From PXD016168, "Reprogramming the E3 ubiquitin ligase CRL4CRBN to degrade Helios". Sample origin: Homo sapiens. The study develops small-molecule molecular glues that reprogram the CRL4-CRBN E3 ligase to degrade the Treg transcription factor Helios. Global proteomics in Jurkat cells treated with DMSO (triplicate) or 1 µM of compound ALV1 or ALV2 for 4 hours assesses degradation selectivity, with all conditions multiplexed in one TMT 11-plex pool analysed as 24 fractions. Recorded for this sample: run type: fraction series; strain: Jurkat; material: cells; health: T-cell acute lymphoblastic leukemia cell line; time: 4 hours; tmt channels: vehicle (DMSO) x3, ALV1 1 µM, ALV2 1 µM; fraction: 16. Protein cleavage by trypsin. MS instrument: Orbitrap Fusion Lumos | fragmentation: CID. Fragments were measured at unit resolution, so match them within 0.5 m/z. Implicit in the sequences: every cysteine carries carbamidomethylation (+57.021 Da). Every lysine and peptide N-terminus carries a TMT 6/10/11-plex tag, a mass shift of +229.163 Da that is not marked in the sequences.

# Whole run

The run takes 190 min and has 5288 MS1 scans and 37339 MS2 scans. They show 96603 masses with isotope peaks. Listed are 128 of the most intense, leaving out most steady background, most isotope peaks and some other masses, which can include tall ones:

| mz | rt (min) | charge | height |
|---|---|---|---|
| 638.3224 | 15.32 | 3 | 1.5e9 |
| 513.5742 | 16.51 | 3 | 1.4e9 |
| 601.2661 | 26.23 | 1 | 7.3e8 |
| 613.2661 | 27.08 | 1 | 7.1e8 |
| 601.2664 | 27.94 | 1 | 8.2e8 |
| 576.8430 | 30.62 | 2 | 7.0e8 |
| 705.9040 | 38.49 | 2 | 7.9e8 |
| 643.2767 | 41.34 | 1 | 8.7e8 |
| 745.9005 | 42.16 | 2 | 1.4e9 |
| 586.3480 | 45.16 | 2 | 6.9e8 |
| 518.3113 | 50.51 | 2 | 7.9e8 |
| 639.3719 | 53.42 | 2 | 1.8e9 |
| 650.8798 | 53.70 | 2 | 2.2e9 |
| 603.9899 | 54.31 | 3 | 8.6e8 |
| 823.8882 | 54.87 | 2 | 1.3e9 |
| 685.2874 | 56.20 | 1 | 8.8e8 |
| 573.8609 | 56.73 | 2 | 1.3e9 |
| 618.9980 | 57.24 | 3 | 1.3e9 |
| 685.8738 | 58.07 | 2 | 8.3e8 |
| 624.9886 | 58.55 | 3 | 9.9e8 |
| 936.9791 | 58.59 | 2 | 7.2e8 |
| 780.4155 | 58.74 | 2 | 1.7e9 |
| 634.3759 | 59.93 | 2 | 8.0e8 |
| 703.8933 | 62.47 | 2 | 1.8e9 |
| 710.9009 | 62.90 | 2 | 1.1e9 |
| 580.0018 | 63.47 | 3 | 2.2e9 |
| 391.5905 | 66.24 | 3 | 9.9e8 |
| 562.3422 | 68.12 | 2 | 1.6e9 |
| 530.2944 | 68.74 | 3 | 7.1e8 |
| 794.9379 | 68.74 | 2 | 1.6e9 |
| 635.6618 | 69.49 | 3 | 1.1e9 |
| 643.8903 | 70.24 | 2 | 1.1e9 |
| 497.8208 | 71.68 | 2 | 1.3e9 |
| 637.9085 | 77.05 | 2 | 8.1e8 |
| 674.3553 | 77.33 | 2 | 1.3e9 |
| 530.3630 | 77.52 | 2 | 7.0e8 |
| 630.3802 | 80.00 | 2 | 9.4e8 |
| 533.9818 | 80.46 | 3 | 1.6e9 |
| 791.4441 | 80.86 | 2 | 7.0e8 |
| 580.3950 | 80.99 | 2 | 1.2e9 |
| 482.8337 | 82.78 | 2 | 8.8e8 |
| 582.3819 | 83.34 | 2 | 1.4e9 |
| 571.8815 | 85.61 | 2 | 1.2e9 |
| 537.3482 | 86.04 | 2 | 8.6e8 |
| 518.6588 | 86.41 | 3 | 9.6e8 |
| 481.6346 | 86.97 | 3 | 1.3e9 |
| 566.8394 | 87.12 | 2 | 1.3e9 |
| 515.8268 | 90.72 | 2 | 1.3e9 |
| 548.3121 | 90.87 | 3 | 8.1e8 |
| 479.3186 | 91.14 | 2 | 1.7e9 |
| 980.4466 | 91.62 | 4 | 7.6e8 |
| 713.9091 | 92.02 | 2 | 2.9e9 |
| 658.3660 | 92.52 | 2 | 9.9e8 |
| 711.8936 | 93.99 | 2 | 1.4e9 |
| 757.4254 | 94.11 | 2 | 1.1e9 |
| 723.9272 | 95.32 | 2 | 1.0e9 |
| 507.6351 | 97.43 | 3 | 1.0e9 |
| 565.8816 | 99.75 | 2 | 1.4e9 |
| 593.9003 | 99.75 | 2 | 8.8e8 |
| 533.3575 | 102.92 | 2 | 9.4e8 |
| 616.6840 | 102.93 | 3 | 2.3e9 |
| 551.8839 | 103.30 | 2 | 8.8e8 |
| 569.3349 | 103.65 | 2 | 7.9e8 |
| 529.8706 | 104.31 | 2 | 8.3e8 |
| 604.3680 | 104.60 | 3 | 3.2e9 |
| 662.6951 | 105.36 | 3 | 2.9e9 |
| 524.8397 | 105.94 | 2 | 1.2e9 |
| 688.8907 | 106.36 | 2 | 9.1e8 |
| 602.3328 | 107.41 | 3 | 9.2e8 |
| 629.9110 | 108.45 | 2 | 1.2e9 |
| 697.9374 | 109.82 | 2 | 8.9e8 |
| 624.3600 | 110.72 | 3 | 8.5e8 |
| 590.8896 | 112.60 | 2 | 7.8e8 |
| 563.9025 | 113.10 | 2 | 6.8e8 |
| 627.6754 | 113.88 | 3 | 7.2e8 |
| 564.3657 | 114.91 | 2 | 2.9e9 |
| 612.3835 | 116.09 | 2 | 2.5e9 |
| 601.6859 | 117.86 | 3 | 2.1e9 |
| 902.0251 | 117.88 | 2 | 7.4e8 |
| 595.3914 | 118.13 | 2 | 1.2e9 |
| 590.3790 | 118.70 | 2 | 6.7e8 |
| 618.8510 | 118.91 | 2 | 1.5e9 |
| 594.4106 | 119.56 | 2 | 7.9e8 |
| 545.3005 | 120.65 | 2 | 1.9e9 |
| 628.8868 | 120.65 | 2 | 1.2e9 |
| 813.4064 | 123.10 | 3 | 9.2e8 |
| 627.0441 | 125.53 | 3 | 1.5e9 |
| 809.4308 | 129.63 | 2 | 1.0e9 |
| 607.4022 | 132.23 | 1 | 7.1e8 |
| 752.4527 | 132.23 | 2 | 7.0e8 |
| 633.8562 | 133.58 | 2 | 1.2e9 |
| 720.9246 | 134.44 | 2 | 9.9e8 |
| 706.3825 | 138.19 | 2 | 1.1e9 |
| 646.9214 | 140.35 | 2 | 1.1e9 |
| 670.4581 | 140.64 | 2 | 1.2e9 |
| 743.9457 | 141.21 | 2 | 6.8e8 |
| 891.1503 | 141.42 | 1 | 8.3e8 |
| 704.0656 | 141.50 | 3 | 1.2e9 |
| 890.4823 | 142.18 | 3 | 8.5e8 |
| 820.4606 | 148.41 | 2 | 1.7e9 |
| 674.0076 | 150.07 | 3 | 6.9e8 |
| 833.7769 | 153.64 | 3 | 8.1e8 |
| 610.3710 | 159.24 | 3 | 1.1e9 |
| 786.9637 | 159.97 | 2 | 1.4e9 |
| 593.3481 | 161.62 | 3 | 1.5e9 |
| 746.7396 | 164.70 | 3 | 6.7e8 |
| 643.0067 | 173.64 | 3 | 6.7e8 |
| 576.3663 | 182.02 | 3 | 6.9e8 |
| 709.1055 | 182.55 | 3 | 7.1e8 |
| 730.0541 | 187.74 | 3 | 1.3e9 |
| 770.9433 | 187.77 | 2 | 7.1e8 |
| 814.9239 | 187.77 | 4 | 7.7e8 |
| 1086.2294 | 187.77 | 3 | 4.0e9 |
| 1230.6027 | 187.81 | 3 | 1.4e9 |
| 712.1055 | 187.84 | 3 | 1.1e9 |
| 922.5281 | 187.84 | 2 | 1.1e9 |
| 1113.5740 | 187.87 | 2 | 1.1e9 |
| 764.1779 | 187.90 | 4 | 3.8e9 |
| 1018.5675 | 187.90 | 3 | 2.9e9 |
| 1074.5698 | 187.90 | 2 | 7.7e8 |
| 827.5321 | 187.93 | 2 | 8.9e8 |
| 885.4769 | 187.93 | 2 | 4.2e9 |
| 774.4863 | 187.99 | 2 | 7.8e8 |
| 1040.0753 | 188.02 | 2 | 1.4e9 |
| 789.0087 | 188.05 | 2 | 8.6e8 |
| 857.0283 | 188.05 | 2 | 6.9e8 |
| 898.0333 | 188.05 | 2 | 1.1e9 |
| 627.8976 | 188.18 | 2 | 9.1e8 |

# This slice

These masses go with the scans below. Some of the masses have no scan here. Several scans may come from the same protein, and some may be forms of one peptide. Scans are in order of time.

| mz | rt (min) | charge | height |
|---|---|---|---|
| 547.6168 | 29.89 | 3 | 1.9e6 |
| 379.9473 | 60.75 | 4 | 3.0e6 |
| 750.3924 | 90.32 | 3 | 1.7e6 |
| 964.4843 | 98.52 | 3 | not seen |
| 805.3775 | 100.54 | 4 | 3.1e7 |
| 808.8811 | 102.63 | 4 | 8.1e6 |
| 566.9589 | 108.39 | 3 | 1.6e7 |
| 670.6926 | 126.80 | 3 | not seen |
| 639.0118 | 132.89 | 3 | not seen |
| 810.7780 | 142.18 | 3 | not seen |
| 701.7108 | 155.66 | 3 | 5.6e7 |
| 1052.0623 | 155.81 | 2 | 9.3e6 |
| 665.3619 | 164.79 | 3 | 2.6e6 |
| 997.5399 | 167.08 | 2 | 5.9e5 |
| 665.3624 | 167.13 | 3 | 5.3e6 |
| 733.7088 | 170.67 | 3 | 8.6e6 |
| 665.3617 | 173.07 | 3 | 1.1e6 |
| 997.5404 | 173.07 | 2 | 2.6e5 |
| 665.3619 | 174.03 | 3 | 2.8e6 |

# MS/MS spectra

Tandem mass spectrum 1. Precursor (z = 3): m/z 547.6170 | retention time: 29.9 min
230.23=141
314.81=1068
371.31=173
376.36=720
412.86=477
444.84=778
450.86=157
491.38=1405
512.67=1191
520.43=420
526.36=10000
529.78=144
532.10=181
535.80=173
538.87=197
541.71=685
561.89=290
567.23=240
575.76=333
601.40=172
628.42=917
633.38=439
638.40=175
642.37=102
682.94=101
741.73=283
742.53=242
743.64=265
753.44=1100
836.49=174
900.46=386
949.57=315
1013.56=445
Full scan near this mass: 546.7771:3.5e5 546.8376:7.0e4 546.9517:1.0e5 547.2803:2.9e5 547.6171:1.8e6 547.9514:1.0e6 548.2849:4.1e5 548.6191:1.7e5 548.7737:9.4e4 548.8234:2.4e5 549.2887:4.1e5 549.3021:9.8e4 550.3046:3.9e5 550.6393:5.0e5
Matches:
- SSYADM(ox)LHDK	99%
Protein: Protein arginine N-methyltransferase 7 (PRMT7, Q9NVM4)
What each peak is: 491.38: y2, 753.44: b5, 314.81: y3^2, 628.42: y3, 444.84: y5^2, 541.71: precursor-H2O^3, 1013.56: b7, 633.38: b9^2, 900.46: b6, 575.76: b8^2, 638.40: b4

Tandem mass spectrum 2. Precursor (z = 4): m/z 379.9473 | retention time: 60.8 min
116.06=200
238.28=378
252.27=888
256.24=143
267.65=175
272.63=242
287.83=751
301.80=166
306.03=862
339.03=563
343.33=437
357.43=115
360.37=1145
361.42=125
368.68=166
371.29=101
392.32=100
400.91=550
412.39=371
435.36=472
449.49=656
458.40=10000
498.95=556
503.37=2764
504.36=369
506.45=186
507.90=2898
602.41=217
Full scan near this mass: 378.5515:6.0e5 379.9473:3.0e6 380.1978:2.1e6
Matches:
- LCVN(deam)GHFFHR	30%
Protein: [F-actin]-monooxygenase MICAL1 (MICAL1, Q8TDZ2), if the peptide is right
What each peak is: 458.40: y7^2, 507.90: y8^2, 503.37: b2, 252.27: b2^2, 306.03: y7^3, 339.03: y8^3, 400.91: y6^2, 343.33: b1, 504.36: b2 13C, 602.41: b3

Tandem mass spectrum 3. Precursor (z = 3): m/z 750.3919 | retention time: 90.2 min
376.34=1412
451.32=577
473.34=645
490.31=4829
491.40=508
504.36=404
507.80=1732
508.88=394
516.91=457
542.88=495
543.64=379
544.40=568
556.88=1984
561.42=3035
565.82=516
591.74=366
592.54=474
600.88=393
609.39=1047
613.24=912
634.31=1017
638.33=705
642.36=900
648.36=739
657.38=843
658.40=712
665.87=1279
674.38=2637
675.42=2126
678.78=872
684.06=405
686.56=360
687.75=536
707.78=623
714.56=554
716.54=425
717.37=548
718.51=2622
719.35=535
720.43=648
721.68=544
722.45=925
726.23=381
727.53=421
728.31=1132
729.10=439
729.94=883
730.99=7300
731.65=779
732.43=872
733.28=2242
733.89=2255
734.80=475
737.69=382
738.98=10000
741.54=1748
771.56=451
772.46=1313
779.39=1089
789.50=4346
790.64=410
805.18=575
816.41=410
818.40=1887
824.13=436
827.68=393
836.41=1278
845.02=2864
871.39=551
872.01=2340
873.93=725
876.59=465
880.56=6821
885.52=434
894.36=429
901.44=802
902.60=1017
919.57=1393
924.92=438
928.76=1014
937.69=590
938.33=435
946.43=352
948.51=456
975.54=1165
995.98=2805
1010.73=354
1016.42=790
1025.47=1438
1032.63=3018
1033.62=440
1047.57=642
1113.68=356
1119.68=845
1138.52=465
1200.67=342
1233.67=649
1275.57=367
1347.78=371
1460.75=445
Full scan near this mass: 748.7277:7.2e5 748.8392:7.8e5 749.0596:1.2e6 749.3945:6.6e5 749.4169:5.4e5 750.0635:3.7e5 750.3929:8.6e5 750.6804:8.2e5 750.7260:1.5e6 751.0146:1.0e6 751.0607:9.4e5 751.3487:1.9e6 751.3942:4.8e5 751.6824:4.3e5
Matches:
- ECDIATLSNNLNNANK	99%
Protein: E3 ubiquitin-protein ligase Topors (TOPORS, Q9NS56)
What each peak is: 730.99: b11^2, 880.56: b14^2, 490.31: y2, 789.50: y5, 561.42: y3, 1032.63: b7, 845.02: b13^2, 674.38: b10^2, 675.42: y4, 818.40: b5, 376.34: y1, 919.57: b6, 772.46: y5-NH3, 609.39: y9^2, 634.31: b3, 902.60: y6, 928.76: b15-H2O^2, 1119.68: b8, 901.44: b6-H2O, 1233.67: b9, 473.34: y2-NH3, 544.40: y3-NH3, 565.82: y8^2, 1460.75: b11, 1033.62: b7 13C, 885.52: y6-NH3, 716.54: y11^2, 790.64: y5 13C, 1347.78: b10, 1113.68: y8-NH3

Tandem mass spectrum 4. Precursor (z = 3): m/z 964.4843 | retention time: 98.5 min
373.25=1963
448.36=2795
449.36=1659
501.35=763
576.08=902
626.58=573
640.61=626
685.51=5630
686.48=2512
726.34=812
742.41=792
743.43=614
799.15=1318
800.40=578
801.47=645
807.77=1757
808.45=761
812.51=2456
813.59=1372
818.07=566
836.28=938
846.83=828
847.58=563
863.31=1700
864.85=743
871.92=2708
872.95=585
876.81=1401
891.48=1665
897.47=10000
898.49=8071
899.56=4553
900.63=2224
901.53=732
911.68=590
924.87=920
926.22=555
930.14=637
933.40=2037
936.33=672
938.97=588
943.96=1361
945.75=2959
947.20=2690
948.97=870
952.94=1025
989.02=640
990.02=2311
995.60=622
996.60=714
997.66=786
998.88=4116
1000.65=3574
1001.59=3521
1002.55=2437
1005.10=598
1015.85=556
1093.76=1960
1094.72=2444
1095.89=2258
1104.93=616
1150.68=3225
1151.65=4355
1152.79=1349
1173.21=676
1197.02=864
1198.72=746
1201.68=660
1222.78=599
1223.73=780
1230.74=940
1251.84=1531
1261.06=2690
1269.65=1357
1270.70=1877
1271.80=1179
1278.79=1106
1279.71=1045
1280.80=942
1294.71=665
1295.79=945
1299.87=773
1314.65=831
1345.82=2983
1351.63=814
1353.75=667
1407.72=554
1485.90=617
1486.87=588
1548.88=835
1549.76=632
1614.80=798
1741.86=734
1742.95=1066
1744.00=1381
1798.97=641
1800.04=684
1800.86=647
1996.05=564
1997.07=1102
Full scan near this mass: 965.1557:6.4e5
Matches:
- SMPPGLSTPTASQEGAGPVPDPSQPTR	99%
Protein: [F-actin]-monooxygenase MICAL1 (MICAL1, Q8TDZ2)
What each peak is: 897.47: y8, 685.51: y6, 1000.65: b8, 1150.68: y11, 448.36: b2, 871.92: b16^2, 686.48: y6 13C, 812.51: b6, 373.25: y3, 1093.76: y10, 807.77: b14^2, 813.59: b6 13C, 1269.65: b11, 1278.79: y13, 1279.71: y13 13C, 836.28: b15^2, 576.08: y11^2, 948.97: b18^2, 1299.87: b25-H2O^2, 501.35: y4, 1198.72: b10, 1741.86: b16, 996.60: y9, 1800.04: b17 13C, 1798.97: b17, 1222.78: y25^2, 800.40: y7, 1407.72: y14

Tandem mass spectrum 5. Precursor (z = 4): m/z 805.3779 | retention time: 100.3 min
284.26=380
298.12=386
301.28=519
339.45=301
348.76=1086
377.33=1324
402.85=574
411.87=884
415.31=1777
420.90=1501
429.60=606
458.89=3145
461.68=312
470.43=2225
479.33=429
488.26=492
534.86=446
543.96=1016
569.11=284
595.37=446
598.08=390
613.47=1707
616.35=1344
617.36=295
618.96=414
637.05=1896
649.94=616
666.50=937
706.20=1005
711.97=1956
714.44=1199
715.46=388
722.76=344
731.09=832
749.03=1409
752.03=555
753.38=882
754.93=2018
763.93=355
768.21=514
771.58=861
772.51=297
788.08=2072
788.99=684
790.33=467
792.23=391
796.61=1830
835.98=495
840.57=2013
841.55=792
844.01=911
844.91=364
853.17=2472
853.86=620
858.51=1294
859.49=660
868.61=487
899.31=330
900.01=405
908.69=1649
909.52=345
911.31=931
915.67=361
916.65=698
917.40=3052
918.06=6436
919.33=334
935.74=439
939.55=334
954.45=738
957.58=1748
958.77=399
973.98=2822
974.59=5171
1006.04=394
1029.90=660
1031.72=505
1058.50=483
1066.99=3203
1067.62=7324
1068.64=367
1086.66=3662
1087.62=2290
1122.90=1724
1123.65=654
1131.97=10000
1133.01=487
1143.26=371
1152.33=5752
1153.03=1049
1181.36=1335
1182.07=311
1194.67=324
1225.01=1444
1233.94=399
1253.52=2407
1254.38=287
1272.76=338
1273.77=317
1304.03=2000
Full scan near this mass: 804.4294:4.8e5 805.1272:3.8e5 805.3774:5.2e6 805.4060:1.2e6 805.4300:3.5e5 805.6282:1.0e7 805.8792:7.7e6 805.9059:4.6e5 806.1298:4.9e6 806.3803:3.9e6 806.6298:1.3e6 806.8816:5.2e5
Matches:
- ANPTTGSVEWLEEDEHYDYHQEIAR	99%
Protein: Protein arginine N-methyltransferase 7 (PRMT7, Q9NVM4)
What each peak is: 1131.97: y17^2, 1152.33: b18^2, 1086.66: b9, 1066.99: y16^2, 458.89: y7^2, 917.40: y14^2, 973.98: y15^2, 853.17: y13^2, 1253.52: y20^2, 1087.62: b9 13C, 754.93: y17^3, 840.57: b7-H2O, 1304.03: y21^2, 711.97: y16^3, 637.05: b10^2, 415.31: b2, 957.58: b8, 613.47: b4, 908.69: y14-H2O^2, 749.03: b12-H2O^2 or y17-H2O^3, 616.35: y5, 1181.36: y18^2, 858.51: b7, 714.44: b5, 543.96: b9^2, 666.50: y10^2, 911.31: b21^3, 844.01: y13-H2O^2, 753.38: y6, 771.58: b6, 731.09: y11^2, 916.65: y7, 859.49: b7 13C, 301.28: b1, 488.26: y4, 595.37: b4-H2O, 958.77: b8 13C, 715.46: b5 13C, 1272.76: b10, 939.55: b8-H2O, 1194.67: y9, 1273.77: b10 13C, 772.51: b6 13C, 617.36: y5 13C

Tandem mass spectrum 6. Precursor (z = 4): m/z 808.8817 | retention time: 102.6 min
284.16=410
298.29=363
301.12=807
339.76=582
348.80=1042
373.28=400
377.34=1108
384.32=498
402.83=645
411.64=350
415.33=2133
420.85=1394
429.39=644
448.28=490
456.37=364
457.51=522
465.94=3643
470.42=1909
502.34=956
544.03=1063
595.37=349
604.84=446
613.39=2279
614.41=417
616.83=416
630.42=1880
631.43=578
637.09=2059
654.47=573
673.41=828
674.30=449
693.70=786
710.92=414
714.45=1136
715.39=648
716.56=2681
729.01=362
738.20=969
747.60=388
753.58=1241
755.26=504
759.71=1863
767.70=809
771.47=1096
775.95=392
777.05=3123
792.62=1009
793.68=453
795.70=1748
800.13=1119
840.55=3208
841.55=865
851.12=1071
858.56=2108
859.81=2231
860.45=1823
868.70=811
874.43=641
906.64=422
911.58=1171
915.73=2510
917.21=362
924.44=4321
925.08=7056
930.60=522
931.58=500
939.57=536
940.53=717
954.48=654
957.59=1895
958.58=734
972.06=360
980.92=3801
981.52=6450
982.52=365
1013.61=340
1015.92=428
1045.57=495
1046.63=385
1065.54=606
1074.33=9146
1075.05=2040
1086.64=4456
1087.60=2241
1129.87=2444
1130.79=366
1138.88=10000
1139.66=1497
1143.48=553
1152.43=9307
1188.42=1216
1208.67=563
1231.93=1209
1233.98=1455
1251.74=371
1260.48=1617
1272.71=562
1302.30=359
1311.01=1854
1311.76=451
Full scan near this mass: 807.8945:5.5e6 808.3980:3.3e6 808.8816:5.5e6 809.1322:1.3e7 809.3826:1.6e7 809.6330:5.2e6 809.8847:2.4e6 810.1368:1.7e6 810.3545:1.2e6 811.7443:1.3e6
Relative to scan 5, this peptide measures about 14.02 Da heavier. Shared peaks include that scan's b5, b6, b7, b8, b9, b9^2, b10 and b18^2. Shifted by that mass, divided by the ion's charge: that scan's y4 to 502.34, y5 to 630.42, y7 to 930.60, y7^2 to 465.94, y9 to 1208.67.
Matches:
- ANPTTGSVEWLEEDEHYDYHQEIAR(me)	80%
- ANPTTGSVEWLEEDEHYDYHQE(me)IAR	5%
These differ only in where the modification sits.
Protein: Protein arginine N-methyltransferase 7 (PRMT7, Q9NVM4)
What each peak is, assuming the first: 1138.88: y17^2, 1152.43: b18^2, 1074.33: y16^2, 1086.64: b9, 924.44: y14^2, 980.92: y15^2, 465.94: y7^2, 840.55: b7-H2O or y20^3, 716.56: y16^3, 613.39: b4, 1087.60: b9 13C, 859.81: y13^2, 415.33: b2, 858.56: b7, 957.59: b8, 630.42: y5, 759.71: y17^3, 1311.01: y21^2, 795.70: y12^2, 1260.48: y20^2, 1233.98: b19^2, 1188.42: y18^2, 1231.93: y19^2, 714.45: b5, 771.47: b6, 851.12: y13-H2O^2, 544.03: b9^2, 792.62: y18^3, 502.34: y4, 673.41: y10^2, 301.12: b1, 958.58: b8 13C, 715.39: b5 13C, 631.43: y5 13C, 1208.67: y9, 1272.71: b10, 939.57: b8-H2O, 930.60: y7, 384.32: y6^2, 1045.57: y8, 604.84: y9^2, 614.41: b4 13C, 373.28: y3, 1046.63: y8 13C, 595.37: b4-H2O

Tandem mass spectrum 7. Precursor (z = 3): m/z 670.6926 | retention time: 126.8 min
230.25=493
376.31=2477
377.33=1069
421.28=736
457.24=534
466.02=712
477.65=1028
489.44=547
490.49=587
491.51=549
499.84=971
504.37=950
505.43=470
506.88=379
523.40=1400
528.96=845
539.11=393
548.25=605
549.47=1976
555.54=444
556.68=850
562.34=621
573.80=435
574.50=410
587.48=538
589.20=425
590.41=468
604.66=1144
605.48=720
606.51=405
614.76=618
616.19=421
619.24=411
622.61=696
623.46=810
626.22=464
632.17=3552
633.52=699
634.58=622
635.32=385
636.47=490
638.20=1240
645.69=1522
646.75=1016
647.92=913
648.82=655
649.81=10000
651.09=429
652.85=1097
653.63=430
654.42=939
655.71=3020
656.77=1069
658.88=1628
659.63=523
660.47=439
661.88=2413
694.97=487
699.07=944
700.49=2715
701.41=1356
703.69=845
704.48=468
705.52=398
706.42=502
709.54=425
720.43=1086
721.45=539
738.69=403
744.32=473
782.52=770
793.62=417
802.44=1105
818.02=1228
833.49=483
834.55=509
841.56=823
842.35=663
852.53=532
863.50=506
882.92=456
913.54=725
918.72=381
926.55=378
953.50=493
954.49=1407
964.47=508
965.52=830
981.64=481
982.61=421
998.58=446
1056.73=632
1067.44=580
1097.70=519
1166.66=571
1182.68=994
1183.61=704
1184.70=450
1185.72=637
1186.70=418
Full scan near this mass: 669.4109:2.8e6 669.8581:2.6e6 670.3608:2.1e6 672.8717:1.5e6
Matches:
- M(ox)PSLQPVVMCVM(ox)K	90%
Protein: Negative elongation factor B (NELFB, Q8WX92)
What each peak is: 376.31: y1, 549.47: b8^2, 523.40: y2, 802.44: b5, 499.84: b7^2, 556.68: y7^2, 782.52: y4, 913.54: y5, 1097.70: b8, 998.58: b7, 506.88: y6^2

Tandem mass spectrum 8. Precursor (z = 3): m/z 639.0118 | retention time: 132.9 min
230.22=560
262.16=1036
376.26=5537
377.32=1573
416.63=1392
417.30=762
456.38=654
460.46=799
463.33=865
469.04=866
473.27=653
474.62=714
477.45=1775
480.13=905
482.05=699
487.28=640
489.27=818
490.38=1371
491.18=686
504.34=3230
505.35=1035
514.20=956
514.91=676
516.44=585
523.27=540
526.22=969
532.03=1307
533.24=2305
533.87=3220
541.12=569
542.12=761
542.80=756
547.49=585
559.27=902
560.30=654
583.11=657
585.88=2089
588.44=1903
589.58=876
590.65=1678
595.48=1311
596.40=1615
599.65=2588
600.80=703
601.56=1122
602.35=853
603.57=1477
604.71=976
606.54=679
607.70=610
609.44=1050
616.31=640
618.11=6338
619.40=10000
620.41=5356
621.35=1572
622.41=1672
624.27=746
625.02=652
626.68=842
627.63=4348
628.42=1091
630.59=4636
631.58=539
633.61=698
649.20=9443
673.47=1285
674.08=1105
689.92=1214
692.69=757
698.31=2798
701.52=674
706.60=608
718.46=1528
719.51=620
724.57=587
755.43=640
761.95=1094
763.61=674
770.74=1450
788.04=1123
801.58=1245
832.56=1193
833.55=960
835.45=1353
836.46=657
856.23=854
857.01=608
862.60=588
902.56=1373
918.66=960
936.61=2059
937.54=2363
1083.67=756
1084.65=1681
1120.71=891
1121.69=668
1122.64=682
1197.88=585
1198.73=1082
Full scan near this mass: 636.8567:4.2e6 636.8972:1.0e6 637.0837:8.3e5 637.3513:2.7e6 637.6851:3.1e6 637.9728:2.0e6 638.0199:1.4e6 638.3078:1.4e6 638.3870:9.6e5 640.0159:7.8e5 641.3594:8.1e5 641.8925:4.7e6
Matches:
- LVDDYTFNVDQK	99%
Protein: Negative elongation factor B (NELFB, Q8WX92)
What each peak is: 619.40: y3, 649.20: b9^2, 376.26: y1, 620.41: y3 13C, 504.34: y2, 599.65: b8^2, 936.61: b6, 622.41: y8^2, 377.32: y1 13C, 718.46: y4, 770.74: b11^2, 490.38: y6^2, 835.45: b5, 832.56: y5, 505.35: y2 13C, 469.04: b6^2, 1083.67: b7, 701.52: y4-NH3, 836.46: b5 13C, 487.28: y2-NH3, 719.51: y4 13C

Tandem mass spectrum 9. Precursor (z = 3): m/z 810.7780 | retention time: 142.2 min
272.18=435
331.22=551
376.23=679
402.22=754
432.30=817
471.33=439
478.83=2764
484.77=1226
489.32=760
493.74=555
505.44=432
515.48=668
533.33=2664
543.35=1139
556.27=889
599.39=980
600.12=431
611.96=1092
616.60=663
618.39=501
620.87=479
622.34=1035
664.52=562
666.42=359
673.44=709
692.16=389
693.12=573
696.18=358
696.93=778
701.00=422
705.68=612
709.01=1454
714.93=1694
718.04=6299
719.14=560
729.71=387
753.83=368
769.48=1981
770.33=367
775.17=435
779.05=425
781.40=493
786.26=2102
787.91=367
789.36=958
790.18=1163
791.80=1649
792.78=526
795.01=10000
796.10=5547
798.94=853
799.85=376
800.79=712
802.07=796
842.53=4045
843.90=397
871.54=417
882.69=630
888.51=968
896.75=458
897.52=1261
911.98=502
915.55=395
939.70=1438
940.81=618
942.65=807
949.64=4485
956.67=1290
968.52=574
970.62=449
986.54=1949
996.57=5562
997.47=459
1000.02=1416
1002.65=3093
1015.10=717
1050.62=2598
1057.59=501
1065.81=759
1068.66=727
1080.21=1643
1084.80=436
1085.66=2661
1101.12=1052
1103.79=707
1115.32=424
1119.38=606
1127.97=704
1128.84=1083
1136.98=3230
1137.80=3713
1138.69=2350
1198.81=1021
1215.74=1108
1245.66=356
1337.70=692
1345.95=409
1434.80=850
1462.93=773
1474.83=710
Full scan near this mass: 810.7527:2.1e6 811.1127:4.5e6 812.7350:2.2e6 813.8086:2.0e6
Matches:
- TTTPPDSGVLFEGLGISTRPR	99%
Protein: E3 ubiquitin-protein ligase Topors (TOPORS, Q9NS56)
What each peak is: 795.01: y15^2, 949.64: y18^2, 842.53: b6, 478.83: y9^2, 533.33: b3, 1085.66: y10 or b9, 1050.62: y20^2, 769.48: y7-NH3, 986.54: b8, 1080.21: b19^2, 1000.02: y19^2, 956.67: y9, 543.35: y10^2, 1215.74: y11-NH3, 1128.84: b20^2, 1198.81: b10, 599.39: y5-NH3, 432.30: b2, 942.65: b17-H2O^2, 1474.83: b12, 968.52: b8-H2O, 331.22: b1, 1057.59: a9, 272.18: y2, 505.44: a3, 770.33: y7-NH3 13C

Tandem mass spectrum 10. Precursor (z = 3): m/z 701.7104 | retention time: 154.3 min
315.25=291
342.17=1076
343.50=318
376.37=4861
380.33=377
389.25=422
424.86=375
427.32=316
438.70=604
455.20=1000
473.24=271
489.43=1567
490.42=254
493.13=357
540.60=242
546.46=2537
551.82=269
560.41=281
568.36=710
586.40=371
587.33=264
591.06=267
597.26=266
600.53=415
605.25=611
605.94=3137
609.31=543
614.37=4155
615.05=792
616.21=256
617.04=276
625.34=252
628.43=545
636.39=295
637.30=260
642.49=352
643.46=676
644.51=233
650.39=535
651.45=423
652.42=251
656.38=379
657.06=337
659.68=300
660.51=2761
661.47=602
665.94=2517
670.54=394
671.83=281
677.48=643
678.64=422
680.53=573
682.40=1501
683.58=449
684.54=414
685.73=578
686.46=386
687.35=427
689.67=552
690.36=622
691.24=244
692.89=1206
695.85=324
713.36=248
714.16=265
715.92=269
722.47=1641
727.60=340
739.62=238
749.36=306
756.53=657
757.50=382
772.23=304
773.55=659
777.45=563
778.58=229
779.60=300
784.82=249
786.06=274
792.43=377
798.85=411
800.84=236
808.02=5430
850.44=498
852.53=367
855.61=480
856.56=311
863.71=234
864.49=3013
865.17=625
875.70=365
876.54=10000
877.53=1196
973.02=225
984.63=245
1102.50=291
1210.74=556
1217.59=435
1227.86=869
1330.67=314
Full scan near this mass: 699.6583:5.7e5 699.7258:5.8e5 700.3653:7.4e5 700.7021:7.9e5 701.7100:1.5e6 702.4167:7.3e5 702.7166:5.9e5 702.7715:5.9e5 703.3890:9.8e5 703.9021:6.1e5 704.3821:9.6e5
Matches:
- SENCGVPEDLLNGLK	99%
Protein: Tetratricopeptide repeat protein 1 (TTC1, Q99614)
What each peak is: 876.54: b6, 808.02: b13^2, 376.37: y1, 614.37: y9^2, 864.49: b14^2, 660.51: y4, 546.46: y3, 665.94: b10^2, 722.47: b11^2, 489.43: y2, 692.89: y11^2, 877.53: b6 13C, 1227.86: y9, 773.55: y5, 661.47: y4 13C, 777.45: b5, 1217.59: b9, 642.49: y4-H2O, 1330.67: b10, 1102.50: b8, 560.41: b3, 490.42: y2 13C, 778.58: b5 13C

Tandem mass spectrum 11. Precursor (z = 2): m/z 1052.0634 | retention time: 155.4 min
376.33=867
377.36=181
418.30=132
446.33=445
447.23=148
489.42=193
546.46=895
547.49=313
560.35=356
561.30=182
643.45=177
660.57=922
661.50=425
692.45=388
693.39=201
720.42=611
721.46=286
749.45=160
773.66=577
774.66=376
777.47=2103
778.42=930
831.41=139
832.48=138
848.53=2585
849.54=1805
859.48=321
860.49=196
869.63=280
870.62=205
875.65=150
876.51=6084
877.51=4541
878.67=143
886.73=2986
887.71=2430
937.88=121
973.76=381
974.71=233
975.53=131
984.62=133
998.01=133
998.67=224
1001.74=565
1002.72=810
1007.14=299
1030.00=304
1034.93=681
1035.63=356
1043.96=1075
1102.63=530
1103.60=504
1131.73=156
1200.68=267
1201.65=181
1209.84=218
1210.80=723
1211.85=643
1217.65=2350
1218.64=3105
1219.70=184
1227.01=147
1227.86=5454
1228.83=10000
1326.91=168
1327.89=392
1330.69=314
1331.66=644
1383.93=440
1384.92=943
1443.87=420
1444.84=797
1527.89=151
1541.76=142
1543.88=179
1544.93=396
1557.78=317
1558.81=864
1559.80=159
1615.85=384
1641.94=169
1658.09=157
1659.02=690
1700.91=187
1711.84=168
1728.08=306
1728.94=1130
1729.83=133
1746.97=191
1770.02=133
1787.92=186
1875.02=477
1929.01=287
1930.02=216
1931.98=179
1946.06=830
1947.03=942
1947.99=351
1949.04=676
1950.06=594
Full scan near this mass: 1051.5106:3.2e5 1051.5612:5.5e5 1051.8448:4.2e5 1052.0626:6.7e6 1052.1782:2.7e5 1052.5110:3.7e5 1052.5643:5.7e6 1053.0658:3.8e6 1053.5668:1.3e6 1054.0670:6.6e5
The same neutral mass as scan 10, at another charge. The peaks in common include scan 10's b9, b10, y1, y2, y3, y4, y5 and y9.
Matches:
- SENCGVPEDLLNGLK	99%
Protein: Tetratricopeptide repeat protein 1 (TTC1, Q99614)
What each peak is: 876.51: b6, 1227.86: y9, 886.73: y6, 848.53: a6, 1217.65: b9, 777.47: b5, 778.42: b5 13C, 660.57: y4, 546.46: y3, 376.33: y1, 1210.80: y9-NH3, 1211.85: y9-NH3 13C, 720.42: b4, 773.66: y5, 1001.74: y7, 1102.63: b8, 446.33: b2, 1383.93: y11, 661.50: y4 13C, 1443.87: b11, 692.45: a4, 774.66: y5 13C, 560.35: b3, 859.48: b6-NH3, 1557.78: b12, 1330.69: b10, 547.49: y3 13C, 1728.08: b14, 721.46: b4 13C, 869.63: y6-NH3, 1200.68: b9-NH3, 1209.84: y9-H2O, 860.49: b6-NH3 13C, 489.42: y2, 1201.65: b9-NH3 13C, 377.36: y1 13C, 447.23: b2 13C

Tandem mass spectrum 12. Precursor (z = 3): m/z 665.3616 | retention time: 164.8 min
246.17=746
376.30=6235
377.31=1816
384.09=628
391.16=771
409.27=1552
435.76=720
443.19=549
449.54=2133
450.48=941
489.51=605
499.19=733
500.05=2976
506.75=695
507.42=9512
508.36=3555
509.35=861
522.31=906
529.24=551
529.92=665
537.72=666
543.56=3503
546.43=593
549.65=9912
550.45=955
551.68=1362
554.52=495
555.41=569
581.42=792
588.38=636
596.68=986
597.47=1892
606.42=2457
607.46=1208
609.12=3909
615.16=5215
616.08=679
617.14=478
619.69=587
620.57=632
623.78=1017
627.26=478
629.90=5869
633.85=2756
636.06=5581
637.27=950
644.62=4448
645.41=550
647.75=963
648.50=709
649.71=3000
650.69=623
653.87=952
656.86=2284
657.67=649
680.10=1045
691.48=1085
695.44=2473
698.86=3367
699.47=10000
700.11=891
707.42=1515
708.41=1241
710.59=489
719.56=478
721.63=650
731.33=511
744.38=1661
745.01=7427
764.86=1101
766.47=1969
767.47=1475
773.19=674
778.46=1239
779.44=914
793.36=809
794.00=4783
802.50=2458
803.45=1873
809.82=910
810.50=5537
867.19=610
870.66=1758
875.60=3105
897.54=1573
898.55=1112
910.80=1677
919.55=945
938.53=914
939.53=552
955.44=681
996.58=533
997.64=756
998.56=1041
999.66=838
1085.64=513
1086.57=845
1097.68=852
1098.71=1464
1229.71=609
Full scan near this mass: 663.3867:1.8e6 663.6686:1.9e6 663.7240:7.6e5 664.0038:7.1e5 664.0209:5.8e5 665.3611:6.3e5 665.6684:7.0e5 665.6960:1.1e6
Against scan 7, the neutral mass is about 15.99 Da lighter. Shared peaks include that scan's b5, b7, b7^2, b8, b8^2 and y1. Moved by the same mass: scan 7's y2 to 507.42, y4 to 766.47, y5 to 897.54.
Matches:
- M(ox)PSLQPVVMCVMK	99%
Protein: Negative elongation factor B (NELFB, Q8WX92)
What each peak is: 549.65: b8^2, 507.42: y2, 376.30: y1, 615.16: b9^2, 508.36: y2 13C, 500.05: b7^2, 802.50: b5, 606.42: y3, 766.47: y4, 744.38: b11^2, 897.54: y5, 607.46: y3 13C, 898.55: y5 13C, 998.56: b7, 809.82: y12^2 or b12^2, 1097.68: b8, 999.66: b7 13C, 996.58: y6

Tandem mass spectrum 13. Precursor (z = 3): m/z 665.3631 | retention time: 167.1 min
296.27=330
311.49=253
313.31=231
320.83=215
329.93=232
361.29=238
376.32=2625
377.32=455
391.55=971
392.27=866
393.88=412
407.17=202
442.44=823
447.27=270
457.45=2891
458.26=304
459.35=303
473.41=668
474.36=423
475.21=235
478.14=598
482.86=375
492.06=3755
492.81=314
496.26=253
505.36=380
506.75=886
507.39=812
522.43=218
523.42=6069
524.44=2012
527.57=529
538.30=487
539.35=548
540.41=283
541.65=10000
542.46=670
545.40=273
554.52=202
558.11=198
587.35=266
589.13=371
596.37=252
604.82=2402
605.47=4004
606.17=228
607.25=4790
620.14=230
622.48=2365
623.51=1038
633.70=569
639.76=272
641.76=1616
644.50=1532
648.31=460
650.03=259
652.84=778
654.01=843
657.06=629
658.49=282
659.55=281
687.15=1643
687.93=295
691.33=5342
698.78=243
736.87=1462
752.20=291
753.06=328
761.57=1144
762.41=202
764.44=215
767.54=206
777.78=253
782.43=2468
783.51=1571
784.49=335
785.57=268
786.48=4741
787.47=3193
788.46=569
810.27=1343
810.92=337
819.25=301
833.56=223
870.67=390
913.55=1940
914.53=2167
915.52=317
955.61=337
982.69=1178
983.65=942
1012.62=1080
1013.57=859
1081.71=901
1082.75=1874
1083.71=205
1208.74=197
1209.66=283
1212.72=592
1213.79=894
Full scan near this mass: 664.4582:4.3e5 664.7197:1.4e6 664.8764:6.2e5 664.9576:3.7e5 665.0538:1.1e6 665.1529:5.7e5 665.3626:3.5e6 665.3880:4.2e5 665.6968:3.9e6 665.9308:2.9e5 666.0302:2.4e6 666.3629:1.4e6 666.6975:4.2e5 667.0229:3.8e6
Compared with scan 7, the neutral mass is about 15.99 Da lighter. The peaks in common include scan 7's y1, y2, y4, y5 and y6^2. Shifted by that mass, divided by the ion's charge: scan 7's b5 to 786.48, b7 to 982.69, b7^2 to 492.06, b8 to 1081.71, b8^2 to 541.65.
Matches:
- MPSLQPVVMCVM(ox)K	99%
Protein: Negative elongation factor B (NELFB, Q8WX92)
What each peak is: 541.65: b8^2, 523.42: y2, 607.25: b9^2, 786.48: b5, 492.06: b7^2, 457.45: y5^2, 376.32: y1, 782.43: y4, 604.82: y8^2, 622.48: y3, 524.44: y2 13C, 913.55: y5, 687.15: b10^2, 783.51: y4 13C, 736.87: b11^2, 810.27: b12^2, 982.69: b7, 1012.62: y6, 623.51: y3 13C, 983.65: b7 13C, 1081.71: b8, 506.75: y6^2, 1013.57: y6 13C, 442.44: b6^2, 1212.72: b9, 377.32: y1 13C, 505.36: y2-H2O, 658.49: b4, 545.40: b3, 361.29: b1, 764.44: y4-H2O, 1208.74: y8

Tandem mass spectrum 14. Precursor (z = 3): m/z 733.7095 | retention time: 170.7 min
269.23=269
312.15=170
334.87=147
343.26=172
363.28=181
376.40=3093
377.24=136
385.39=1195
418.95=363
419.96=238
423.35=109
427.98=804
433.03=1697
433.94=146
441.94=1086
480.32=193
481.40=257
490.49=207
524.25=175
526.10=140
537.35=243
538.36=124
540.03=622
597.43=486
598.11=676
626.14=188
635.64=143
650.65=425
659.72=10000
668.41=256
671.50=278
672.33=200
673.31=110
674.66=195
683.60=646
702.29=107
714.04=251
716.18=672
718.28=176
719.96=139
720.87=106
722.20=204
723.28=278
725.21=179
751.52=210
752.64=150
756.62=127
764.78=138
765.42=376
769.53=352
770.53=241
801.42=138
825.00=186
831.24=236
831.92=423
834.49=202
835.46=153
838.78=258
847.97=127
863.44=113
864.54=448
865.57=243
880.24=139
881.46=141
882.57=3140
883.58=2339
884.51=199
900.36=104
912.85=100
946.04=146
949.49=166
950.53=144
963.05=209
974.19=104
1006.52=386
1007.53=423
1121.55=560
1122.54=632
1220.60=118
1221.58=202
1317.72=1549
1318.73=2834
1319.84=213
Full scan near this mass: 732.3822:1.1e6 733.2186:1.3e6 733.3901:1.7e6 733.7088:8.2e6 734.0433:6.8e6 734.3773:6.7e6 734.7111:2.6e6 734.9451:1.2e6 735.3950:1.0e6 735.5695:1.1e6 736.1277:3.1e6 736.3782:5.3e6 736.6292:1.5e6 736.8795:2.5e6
Matches:
- IHGMTIPVDGDYFTFTR	99%
Protein: Retinal dehydrogenase 2 (ALDH1A2, O94788)
What each peak is: 659.72: y11^2, 882.57: b6, 376.40: b5-H2O^2, 433.03: b6-H2O^2, 1317.72: y11, 385.39: b5^2, 441.94: b6^2, 716.18: y12^2, 683.60: b11^2, 540.03: b8^2, 1121.55: y9, 597.43: b9^2, 864.54: b6-H2O, 831.92: y14^2, 1006.52: y8, 769.53: b5, 671.50: y5, 269.23: b3^2, 668.41: b4, 537.35: b3, 865.57: b6-H2O 13C, 751.52: b5-H2O, 490.49: b7^2, 834.49: y6

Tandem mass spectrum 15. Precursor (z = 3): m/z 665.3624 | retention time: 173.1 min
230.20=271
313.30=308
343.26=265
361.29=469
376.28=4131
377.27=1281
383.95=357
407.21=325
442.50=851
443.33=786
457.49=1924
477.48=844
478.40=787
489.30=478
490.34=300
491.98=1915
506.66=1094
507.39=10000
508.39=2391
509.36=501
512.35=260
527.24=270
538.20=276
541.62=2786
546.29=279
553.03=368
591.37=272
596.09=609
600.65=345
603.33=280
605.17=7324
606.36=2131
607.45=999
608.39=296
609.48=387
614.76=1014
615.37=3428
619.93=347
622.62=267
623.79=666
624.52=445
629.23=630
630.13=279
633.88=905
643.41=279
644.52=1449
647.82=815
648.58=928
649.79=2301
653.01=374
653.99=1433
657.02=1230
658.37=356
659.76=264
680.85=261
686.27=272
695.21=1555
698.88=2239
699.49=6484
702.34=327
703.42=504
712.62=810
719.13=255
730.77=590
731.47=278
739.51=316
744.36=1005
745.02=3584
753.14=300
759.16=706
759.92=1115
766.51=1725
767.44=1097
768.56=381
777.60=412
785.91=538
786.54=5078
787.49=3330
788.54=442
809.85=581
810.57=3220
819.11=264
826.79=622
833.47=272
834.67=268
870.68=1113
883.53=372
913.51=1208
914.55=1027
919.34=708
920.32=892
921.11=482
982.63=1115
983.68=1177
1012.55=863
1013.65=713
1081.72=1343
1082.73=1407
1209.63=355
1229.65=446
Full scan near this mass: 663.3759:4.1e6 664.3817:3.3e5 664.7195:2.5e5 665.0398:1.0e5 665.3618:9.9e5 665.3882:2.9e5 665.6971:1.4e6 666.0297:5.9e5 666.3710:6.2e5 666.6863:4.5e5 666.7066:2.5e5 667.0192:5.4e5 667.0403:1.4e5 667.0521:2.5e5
Same precursor as scan 13, but 6 min later. A modification may sit on another residue here, which would move the fragments between the two sites. Recurring here: that scan's b8, b8^2, y1, y5, y5^2, y6, y6^2 and y8^2.
Matches:
- MPSLQPVVM(ox)CVMK	99%
Protein: Negative elongation factor B (NELFB, Q8WX92)
What each peak is: 507.39: y2, 605.17: y8^2, 786.54: b5, 376.28: y1, 787.49: b5 13C, 541.62: b8^2, 508.39: y2 13C, 457.49: y5^2, 491.98: b7^2, 766.51: y4, 695.21: b10^2, 1081.72: b8, 377.27: y1 13C, 913.51: y5, 759.92: y11-H2O^2, 982.63: b7, 767.44: y4 13C, 506.66: y6^2, 614.76: b9^2, 744.36: b11^2, 1012.55: y6, 442.50: b6^2, 361.29: b1, 883.53: b6, 658.37: b4

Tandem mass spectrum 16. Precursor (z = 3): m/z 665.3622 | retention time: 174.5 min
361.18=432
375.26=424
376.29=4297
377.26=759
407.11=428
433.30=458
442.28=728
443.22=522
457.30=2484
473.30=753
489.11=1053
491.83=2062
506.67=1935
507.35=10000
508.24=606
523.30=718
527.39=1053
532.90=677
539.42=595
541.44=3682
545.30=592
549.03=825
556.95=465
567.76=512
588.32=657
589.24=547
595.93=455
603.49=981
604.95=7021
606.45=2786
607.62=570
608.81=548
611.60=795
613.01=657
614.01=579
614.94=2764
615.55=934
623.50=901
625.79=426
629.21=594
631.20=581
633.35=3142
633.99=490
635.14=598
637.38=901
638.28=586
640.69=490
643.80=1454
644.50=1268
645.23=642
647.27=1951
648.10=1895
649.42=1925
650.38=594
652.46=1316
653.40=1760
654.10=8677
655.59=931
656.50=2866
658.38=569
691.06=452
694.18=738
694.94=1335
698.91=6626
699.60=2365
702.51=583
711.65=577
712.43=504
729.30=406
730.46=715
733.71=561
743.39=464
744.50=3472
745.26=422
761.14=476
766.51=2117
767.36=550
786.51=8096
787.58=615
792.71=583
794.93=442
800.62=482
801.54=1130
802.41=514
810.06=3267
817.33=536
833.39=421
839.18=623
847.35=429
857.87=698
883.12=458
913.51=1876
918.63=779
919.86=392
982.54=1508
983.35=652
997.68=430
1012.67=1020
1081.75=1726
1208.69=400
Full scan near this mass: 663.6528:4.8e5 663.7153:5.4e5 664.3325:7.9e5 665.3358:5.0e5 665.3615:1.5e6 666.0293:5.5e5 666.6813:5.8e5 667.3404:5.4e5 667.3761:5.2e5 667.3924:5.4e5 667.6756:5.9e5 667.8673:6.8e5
Same precursor as scan 15. Recurring here: scan 15's y1, y2, y4, y5, y5^2, y6, y6^2 and y8^2.
Matches:
- MPSLQPVVM(ox)CVMK	99%
Protein: Negative elongation factor B (NELFB, Q8WX92)
What each peak is: 507.35: y2, 786.51: b5, 604.95: y8^2, 376.29: y1, 541.44: b8^2, 744.50: b11^2, 810.06: b12^2, 606.45: y3, 614.94: b9^2, 457.30: y5^2, 766.51: y4, 491.83: b7^2, 506.67: y6^2, 913.51: y5, 1081.75: b8, 982.54: b7, 694.94: b10^2, 527.39: b3-H2O, 1012.67: y6, 377.26: y1 13C, 983.35: b7 13C, 787.58: b5 13C, 508.24: y2 13C, 545.30: b3, 607.62: y3 13C, 658.38: b4, 767.36: y4 13C, 361.18: b1, 1208.69: y8

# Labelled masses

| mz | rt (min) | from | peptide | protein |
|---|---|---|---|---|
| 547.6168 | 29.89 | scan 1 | SSYADM(ox)LHDK | PRMT7 |
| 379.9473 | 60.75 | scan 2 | LCVN(deam)GHFFHR (only a guess) | MICAL1, if the peptide is right |
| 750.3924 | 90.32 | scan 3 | ECDIATLSNNLNNANK | TOPORS |
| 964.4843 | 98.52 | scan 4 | SMPPGLSTPTASQEGAGPVPDPSQPTR | MICAL1 |
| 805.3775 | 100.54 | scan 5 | ANPTTGSVEWLEEDEHYDYHQEIAR | PRMT7 |
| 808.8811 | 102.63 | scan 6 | ANPTTGSVEWLEEDEHYDYHQEIAR(me) (site uncertain) | PRMT7 |
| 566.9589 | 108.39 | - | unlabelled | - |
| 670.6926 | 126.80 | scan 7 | M(ox)PSLQPVVMCVM(ox)K | NELFB |
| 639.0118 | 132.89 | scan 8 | LVDDYTFNVDQK | NELFB |
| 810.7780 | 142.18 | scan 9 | TTTPPDSGVLFEGLGISTRPR | TOPORS |
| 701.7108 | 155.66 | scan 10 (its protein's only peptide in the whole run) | SENCGVPEDLLNGLK | TTC1 (rests on one peptide) |
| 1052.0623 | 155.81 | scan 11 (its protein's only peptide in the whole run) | SENCGVPEDLLNGLK | TTC1 (rests on one peptide) |
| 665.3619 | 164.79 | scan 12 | M(ox)PSLQPVVMCVMK | NELFB |
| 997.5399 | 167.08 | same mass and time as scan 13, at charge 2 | MPSLQPVVMCVM(ox)K | NELFB |
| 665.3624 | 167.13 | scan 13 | MPSLQPVVMCVM(ox)K | NELFB |
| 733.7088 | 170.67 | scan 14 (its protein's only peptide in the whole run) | IHGMTIPVDGDYFTFTR | ALDH1A2 (rests on one peptide) |
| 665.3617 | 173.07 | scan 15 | MPSLQPVVM(ox)CVMK | NELFB |
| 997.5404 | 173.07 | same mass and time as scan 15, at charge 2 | MPSLQPVVM(ox)CVMK | NELFB |
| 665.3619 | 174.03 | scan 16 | MPSLQPVVM(ox)CVMK | NELFB |

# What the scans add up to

- Scans 1, 5 and 6: 2 peptides of Protein arginine N-methyltransferase 7 (PRMT7, Q9NVM4). These scans cover residues 8-42 of its 692 residues.
- Scans 3 and 9: 2 peptides of E3 ubiquitin-protein ligase Topors (TOPORS, Q9NS56). These scans cover residues 203-223 and 965-980 of its 1045 residues.
- Scans 7, 8, 12, 13, 15 and 16: 2 peptides of Negative elongation factor B (NELFB, Q8WX92). These scans cover residues 106-118 and 381-392 of its 580 residues.